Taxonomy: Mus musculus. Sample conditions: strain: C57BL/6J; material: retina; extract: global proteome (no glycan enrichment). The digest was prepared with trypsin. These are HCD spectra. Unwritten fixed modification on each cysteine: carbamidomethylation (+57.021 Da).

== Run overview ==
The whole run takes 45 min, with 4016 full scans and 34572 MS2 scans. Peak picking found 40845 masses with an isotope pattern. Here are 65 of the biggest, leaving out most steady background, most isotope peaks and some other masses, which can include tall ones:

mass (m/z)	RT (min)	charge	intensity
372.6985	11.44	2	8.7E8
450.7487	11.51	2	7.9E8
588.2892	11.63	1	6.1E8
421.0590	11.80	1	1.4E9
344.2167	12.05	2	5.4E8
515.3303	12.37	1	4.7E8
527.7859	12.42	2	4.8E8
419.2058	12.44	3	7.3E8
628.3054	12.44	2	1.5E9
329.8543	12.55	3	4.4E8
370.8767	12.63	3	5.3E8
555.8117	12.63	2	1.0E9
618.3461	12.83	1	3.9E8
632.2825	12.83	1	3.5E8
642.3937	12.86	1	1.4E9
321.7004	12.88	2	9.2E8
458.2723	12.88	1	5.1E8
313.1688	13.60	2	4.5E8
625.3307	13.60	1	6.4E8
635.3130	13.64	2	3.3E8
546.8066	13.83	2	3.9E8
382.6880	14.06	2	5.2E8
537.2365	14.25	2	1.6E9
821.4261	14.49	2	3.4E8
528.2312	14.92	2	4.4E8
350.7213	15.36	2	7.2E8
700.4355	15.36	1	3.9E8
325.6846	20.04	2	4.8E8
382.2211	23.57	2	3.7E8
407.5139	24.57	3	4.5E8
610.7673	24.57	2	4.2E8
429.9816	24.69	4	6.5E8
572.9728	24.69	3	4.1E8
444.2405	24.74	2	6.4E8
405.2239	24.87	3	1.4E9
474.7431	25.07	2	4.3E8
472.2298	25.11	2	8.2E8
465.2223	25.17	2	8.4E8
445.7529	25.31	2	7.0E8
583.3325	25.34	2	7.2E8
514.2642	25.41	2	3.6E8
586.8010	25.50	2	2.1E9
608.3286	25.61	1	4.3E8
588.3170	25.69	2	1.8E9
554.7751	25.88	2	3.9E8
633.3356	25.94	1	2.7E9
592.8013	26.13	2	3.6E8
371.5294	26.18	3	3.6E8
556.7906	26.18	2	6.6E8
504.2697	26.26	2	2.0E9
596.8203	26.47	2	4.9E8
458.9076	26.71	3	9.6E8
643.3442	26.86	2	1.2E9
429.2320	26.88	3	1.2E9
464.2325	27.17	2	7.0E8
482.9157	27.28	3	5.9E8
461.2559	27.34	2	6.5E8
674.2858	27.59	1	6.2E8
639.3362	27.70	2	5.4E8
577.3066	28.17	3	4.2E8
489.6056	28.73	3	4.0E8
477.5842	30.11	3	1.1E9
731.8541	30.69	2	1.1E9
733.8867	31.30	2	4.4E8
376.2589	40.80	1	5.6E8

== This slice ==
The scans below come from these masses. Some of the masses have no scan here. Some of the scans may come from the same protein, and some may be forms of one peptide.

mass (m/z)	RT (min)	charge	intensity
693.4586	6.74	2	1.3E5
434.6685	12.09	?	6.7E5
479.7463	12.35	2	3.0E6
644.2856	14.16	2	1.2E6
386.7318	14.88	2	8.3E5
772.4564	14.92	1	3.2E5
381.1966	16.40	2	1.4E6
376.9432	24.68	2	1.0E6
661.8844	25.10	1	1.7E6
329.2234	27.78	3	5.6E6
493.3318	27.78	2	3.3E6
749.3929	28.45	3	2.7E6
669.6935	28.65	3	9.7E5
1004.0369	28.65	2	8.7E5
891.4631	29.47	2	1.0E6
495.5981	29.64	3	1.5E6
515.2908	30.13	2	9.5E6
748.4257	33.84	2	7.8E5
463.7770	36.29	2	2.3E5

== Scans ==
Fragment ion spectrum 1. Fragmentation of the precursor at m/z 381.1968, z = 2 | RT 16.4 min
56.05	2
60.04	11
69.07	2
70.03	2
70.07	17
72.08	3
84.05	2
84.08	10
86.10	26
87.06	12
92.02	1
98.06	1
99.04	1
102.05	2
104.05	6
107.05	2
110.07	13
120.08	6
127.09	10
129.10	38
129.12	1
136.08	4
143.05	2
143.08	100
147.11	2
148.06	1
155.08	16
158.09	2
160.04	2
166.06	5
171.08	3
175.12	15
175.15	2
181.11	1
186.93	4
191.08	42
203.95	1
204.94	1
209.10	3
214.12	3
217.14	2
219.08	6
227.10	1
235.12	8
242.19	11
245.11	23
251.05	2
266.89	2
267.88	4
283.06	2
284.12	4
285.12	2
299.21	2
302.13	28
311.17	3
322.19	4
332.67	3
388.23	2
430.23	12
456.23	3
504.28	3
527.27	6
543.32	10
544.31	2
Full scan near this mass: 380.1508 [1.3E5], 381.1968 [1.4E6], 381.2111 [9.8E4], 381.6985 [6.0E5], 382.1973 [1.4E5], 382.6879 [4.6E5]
Proposed peptide: SMLKGPE
Assignment confidence: confident
Protein: Serine hydrolase RBBP9 (Rbbp9, O88851)
Explained peaks: 148.06 y(1), 245.11 y(2), 302.13 y(3), 430.23 y(4), 543.32 y(5), 219.08 b(2), 227.10 y(2)-18, 284.12 y(3)-18, 60.04 a(1), 191.08 a(2), 299.21 int(LKG), 70.07 imm(P), 84.05 imm(E-18), 84.08 imm(K-17), 86.10 imm(L/I), 102.05 imm(E), 104.05 imm(M)

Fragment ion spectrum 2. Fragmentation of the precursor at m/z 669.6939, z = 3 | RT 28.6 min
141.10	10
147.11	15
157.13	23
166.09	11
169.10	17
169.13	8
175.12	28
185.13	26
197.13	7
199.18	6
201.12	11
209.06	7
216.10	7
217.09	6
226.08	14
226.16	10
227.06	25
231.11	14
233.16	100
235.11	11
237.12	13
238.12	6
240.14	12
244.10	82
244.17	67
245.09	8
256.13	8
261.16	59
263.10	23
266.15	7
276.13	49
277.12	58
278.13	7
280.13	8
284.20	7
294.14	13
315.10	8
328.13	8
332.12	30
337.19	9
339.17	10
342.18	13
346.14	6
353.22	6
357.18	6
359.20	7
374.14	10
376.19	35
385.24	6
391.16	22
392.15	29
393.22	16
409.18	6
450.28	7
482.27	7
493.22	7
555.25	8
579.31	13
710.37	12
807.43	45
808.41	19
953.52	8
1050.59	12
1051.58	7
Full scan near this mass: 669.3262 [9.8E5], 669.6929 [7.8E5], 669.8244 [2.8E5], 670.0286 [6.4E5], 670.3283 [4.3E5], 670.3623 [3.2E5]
Proposed peptide: ALVTPASTSEPPAALELDPK
Assignment confidence: fairly confident
Protein: Receptor expression-enhancing protein 6 (Reep6, Q9JM62)
Explained peaks: 147.11 y(1), 244.17 y(2), 359.20 y(3), 393.22 y(7)^2, 953.52 y(9), 1050.59 y(10), 185.13 b(2), 284.20 b(3), 385.24 b(4), 226.16 y(2)-18, 157.13 a(2)

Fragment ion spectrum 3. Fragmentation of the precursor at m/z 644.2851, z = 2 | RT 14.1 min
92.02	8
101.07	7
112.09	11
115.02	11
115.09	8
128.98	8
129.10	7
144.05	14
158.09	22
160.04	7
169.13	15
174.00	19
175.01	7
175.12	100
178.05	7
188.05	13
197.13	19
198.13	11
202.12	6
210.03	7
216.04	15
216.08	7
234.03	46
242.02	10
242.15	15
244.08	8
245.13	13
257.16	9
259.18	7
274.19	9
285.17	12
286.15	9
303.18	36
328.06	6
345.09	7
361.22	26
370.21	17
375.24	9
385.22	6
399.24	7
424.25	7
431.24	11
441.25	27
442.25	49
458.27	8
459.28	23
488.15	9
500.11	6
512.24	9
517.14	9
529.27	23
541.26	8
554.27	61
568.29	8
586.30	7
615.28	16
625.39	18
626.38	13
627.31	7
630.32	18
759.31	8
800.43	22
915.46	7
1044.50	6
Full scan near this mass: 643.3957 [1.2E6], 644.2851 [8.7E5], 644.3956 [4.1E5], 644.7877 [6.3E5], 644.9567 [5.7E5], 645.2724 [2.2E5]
Proposed peptide: no reliable match

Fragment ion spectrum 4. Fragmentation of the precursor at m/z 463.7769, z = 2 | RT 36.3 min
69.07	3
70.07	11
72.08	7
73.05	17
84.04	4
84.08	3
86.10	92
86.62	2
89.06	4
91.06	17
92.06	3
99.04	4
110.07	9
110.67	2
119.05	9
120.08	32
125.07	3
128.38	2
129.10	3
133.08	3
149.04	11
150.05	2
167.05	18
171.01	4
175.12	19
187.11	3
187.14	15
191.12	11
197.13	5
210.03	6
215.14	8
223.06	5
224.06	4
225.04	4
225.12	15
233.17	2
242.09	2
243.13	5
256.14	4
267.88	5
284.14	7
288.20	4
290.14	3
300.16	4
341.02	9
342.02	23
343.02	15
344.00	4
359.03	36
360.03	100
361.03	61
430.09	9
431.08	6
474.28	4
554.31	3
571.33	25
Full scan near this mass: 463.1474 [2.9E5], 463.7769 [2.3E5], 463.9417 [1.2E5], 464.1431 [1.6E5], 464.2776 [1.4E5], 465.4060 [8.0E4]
Proposed peptide: [Acetyl]-SLIPWLR
Assignment confidence: tentative
Competing matches: [Acetyl]-SLIPWIR - tentative
Leucine and isoleucine cannot be told apart here.
Protein: Protein RD3 (Rd3, Q8BRE0) (or a close relative)
Explained peaks (best match): 175.12 y(1), 288.20 y(2), 474.28 y(3), 571.33 y(4), 243.13 b(2), 554.31 y(4)-17, 225.12 b(2)-18, 215.14 a(2), 70.07 imm(P), 86.10 imm(L/I)

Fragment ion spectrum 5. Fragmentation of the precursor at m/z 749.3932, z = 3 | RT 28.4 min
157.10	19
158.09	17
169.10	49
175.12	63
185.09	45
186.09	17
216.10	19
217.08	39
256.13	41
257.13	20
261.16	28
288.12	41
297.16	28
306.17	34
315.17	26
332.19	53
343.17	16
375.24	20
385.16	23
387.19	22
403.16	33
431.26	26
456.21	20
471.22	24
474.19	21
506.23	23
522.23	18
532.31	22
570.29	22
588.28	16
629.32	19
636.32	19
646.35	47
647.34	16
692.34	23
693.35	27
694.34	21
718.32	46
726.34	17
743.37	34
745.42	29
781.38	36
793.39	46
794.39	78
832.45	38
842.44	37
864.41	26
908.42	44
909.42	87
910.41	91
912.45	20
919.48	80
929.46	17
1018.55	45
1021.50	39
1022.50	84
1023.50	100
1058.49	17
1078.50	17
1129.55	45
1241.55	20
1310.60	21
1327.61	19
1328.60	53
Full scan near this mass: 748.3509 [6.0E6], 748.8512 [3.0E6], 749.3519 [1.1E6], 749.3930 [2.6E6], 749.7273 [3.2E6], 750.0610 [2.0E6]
Proposed peptide: TKEQANAVSEAVVSSVNTVANK
Assignment confidence: confident
Protein: Gamma-synuclein (Sncg, Q9Z0F7)
Explained peaks: 261.16 y(2), 332.19 y(3), 431.26 y(4), 532.31 y(5), 646.35 y(6), 745.42 y(7), 832.45 y(8), 919.48 y(9), 1018.55 y(10), 743.37 b(7), 842.44 b(8), 929.46 b(9), 1058.49 b(10), 1129.55 b(11), 315.17 y(3)-17, 629.32 y(6)-17, 726.34 b(7)-17, 912.45 b(9)-17, 288.12 int(SEA), 387.19 int(AVSE)

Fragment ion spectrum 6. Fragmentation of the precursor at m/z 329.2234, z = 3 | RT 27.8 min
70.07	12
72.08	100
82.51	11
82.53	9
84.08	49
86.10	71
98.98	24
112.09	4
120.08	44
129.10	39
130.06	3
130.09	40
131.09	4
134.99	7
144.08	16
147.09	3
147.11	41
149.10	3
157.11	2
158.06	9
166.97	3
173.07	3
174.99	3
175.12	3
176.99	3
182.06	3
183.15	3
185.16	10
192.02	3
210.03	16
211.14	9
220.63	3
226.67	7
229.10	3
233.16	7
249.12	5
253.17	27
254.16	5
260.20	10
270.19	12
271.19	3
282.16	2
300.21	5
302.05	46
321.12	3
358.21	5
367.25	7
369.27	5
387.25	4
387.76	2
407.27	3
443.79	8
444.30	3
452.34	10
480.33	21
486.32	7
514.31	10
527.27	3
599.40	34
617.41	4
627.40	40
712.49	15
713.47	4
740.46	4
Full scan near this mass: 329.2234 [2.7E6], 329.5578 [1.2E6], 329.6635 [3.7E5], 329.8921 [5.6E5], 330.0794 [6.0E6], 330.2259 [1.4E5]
Proposed peptide: VIRPLFLK
Assignment confidence: confident
Protein: Receptor expression-enhancing protein 6 (Reep6, Q9JM62)
Explained peaks: 147.11 y(1), 260.20 y(2), 407.27 y(3), 617.41 y(5), 387.25 y(6)^2, 443.79 y(7)^2, 369.27 b(3), 129.10 y(1)-18, 130.09 y(1)-17, 185.16 a(2), 183.15 int(PL-28), 211.14 int(PL), 270.19 int(IR), 358.21 int(PLF), 367.25 int(IRP), 480.33 int(IRPL), 514.31 int(RPLF), 70.07 imm(P), 72.08 imm(V), 84.08 imm(K-17), 86.10 imm(L/I), 112.09 imm(R-17), 120.08 imm(F), 131.09 y(1)-17 isotope

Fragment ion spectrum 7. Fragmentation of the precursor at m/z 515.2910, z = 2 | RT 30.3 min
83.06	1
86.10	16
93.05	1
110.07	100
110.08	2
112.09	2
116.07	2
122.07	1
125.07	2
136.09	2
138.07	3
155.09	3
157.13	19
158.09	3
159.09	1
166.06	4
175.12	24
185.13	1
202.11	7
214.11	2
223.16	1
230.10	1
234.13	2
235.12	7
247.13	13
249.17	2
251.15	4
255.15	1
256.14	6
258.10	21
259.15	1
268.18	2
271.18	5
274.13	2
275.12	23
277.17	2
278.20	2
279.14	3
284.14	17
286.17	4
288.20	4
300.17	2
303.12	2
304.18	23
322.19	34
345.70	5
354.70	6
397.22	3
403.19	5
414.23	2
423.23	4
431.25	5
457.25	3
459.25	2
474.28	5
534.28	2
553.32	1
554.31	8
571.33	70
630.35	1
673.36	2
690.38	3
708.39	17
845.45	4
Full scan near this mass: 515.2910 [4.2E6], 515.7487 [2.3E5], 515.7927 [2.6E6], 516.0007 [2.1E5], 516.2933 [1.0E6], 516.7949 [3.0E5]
Proposed peptide: unassigned

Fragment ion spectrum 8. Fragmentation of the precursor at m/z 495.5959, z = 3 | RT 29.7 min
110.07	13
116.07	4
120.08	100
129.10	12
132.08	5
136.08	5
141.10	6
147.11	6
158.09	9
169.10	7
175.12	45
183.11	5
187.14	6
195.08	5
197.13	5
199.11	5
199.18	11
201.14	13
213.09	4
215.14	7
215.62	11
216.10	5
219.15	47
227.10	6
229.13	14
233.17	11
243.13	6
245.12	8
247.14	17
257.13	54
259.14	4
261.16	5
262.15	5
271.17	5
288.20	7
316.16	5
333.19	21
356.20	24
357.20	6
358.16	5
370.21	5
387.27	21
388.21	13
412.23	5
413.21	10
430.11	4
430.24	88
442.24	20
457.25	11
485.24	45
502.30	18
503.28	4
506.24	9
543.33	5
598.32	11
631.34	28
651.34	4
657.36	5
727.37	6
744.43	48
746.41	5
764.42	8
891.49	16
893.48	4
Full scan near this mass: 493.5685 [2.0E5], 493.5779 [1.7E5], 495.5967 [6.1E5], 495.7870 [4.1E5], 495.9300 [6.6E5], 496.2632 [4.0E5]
Proposed peptide: unknown

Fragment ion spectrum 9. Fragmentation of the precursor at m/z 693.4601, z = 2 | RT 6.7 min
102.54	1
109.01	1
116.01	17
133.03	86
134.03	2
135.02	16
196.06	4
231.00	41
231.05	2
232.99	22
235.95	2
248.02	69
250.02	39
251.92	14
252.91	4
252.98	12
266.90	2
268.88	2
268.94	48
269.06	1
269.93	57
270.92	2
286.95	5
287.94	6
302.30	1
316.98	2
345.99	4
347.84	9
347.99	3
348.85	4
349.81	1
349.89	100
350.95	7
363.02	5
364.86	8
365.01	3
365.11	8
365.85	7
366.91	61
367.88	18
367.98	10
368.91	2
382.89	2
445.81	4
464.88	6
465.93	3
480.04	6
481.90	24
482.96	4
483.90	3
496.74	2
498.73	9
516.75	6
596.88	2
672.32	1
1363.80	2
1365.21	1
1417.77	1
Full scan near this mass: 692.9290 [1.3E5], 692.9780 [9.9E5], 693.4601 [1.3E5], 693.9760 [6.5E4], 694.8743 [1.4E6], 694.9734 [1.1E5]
Proposed peptide: no reliable match

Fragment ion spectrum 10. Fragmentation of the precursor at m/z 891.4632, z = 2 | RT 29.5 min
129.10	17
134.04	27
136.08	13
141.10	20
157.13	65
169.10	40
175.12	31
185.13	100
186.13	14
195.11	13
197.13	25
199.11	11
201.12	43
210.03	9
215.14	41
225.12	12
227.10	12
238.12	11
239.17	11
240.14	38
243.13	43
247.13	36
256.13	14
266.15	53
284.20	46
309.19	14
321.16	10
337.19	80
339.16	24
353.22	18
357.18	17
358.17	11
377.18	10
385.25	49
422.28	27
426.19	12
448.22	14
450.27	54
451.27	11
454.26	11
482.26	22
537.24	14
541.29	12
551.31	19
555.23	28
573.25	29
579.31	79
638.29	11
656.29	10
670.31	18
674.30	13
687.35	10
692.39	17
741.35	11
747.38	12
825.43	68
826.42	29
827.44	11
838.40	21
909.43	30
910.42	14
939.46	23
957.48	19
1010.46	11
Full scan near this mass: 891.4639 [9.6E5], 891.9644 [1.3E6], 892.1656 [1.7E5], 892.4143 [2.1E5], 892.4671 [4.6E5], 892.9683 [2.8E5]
Compared with scan 2, this peptide measures about 225.15 Da lighter. The peaks in common include scan 2's b(2), b(3) and b(4). Moved by the same mass: scan 2's y(10) to 825.43 (y(8) here).
Proposed peptide: ALVTPASTSEPPAALELD
Assignment confidence: leaning
Protein: Receptor expression-enhancing protein 6 (Reep6, Q9JM62), if the peptide is right
Explained peaks: 134.04 y(1), 247.13 y(2), 825.43 y(8), 185.13 b(2), 284.20 b(3), 385.25 b(4), 957.48 b(10), 939.46 b(10)-18, 157.13 a(2), 238.12 int(PAS-18), 240.14 int(PAA), 256.13 int(PAS), 266.15 int(PPA), 337.19 int(PPAA), 353.22 int(PAAL), 357.18 int(TPAS), 450.27 int(PPAAL), 482.26 int(PAALE), 573.25 int(PASTSE), 579.31 int(PPAALE)

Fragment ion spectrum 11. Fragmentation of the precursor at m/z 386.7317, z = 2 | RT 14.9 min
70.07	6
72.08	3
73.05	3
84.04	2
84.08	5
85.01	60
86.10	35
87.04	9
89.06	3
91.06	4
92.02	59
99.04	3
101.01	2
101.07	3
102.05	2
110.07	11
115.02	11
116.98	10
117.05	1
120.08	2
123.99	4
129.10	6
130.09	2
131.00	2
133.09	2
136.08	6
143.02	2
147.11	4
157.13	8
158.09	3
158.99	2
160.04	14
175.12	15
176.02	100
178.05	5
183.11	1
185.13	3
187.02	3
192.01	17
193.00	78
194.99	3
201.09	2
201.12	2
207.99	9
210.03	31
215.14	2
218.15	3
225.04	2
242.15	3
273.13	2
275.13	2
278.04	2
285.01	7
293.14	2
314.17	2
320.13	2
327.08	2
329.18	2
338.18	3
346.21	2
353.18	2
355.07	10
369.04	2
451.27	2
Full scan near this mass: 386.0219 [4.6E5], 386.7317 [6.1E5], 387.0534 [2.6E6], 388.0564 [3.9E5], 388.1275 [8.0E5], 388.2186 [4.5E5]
Proposed peptide: LAELQAK
Assignment confidence: fairly confident
Protein: Programmed cell death protein 5 (Pdcd5, P56812)
Explained peaks: 147.11 y(1), 218.15 y(2), 346.21 y(3), 185.13 b(2), 314.17 b(3), 129.10 y(1)-18, 130.09 y(1)-17, 201.12 y(2)-17, 329.18 y(3)-17, 157.13 a(2), 84.04 imm(E-18), 84.08 imm(K-17), 86.10 imm(L/I), 101.07 imm(Q), 102.05 imm(E)

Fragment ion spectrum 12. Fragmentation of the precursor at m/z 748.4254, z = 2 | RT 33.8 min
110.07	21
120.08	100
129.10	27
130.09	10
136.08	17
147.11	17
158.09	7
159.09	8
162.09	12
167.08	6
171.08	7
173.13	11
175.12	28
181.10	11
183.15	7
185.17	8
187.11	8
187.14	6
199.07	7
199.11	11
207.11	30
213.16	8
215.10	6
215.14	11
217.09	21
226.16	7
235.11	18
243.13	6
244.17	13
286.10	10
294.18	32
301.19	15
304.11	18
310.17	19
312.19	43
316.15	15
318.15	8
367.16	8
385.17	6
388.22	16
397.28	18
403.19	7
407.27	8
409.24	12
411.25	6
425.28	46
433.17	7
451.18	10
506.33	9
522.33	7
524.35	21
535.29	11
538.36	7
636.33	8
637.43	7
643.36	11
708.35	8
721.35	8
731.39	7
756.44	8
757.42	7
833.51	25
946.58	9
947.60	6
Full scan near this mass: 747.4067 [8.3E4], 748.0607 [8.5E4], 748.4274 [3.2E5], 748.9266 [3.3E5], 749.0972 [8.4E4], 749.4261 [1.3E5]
Proposed peptide: FSTDVLPTLLVYK
Assignment confidence: confident
Protein: Phosducin (Pdc, Q9QW08)
Explained peaks: 147.11 y(1), 310.17 y(2), 409.24 y(3), 522.33 y(4), 833.51 y(7), 235.11 b(2), 451.18 b(4), 129.10 y(1)-18, 130.09 y(1)-17, 433.17 b(4)-18, 207.11 a(2), 286.10 int(STD-18), 294.18 int(LPT-18), 304.11 int(STD), 312.19 int(LPT), 316.15 int(TDV), 425.28 int(LPTL), 120.08 imm(F), 136.08 imm(Y)

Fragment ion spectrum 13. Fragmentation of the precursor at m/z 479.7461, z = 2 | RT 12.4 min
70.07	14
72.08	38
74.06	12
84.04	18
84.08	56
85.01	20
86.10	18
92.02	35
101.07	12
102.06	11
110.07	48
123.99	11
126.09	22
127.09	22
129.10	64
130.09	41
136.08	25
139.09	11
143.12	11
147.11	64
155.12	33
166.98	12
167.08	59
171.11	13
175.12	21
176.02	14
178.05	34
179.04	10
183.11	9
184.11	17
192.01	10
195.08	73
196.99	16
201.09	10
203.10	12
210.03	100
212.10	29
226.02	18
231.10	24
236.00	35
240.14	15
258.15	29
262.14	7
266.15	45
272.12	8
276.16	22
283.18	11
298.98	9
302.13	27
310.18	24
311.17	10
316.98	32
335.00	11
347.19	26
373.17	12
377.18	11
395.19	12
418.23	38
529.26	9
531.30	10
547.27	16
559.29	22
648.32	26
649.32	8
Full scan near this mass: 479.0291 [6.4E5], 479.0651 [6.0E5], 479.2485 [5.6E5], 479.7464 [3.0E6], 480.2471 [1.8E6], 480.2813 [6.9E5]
Proposed peptide: [Delta:H(2)C(2)]-QGVTEAAEK
Assignment confidence: fairly confident
Protein: Gamma-synuclein (Sncg, Q9Z0F7) (or a close relative)
Explained peaks: 147.11 y(1), 276.16 y(2), 347.19 y(3), 418.23 y(4), 547.27 y(5), 648.32 y(6), 212.10 b(2), 311.17 b(3), 129.10 y(1)-18, 130.09 y(1)-17, 258.15 y(2)-18, 529.26 y(5)-18, 195.08 b(2)-17, 395.19 b(4)-17, 127.09 a(1), 184.11 a(2), 283.18 a(3), 272.12 int(EAA), 302.13 int(TEA), 373.17 int(TEAA), 72.08 imm(V), 74.06 imm(T), 84.04 imm(E-18), 84.08 imm(K-17), 101.07 imm(Q), 102.06 imm(E)

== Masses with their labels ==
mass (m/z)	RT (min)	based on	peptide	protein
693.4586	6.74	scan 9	unknown	-
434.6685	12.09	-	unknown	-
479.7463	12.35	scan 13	[Delta:H(2)C(2)]-QGVTEAAEK	Sncg (or a close relative)
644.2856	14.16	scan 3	unknown	-
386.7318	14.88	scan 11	LAELQAK	Pdcd5
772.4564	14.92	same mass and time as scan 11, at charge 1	LAELQAK	Pdcd5
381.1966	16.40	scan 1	SMLKGPE	Rbbp9
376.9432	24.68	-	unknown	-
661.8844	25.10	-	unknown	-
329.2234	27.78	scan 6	VIRPLFLK	Reep6
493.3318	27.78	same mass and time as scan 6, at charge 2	VIRPLFLK	Reep6
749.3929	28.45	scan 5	TKEQANAVSEAVVSSVNTVANK	Sncg
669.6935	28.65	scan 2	ALVTPASTSEPPAALELDPK	Reep6
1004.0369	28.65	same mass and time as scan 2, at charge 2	ALVTPASTSEPPAALELDPK	Reep6
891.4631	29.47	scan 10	ALVTPASTSEPPAALELD (uncertain)	Reep6, if the peptide is right
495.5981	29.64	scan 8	unknown	-
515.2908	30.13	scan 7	unknown	-
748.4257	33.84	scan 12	FSTDVLPTLLVYK	Pdc
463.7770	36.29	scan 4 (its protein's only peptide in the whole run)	[Acetyl]-SLIPWLR (I or L uncertain)	Rd3 (or a close relative) (rests on one peptide)

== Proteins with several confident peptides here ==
- Scans 2 and 6: 2 peptides of Receptor expression-enhancing protein 6 (Reep6, Q9JM62). These scans cover residues 139-146 and 182-201 of its 201 residues. Scan 10 may belong here too.
- Scans 5 and 13: 2 peptides of Gamma-synuclein (Sncg, Q9Z0F7). These scans cover residues 24-32 and 59-80 of its 123 residues. 1 of the peptides could also come from a close relative.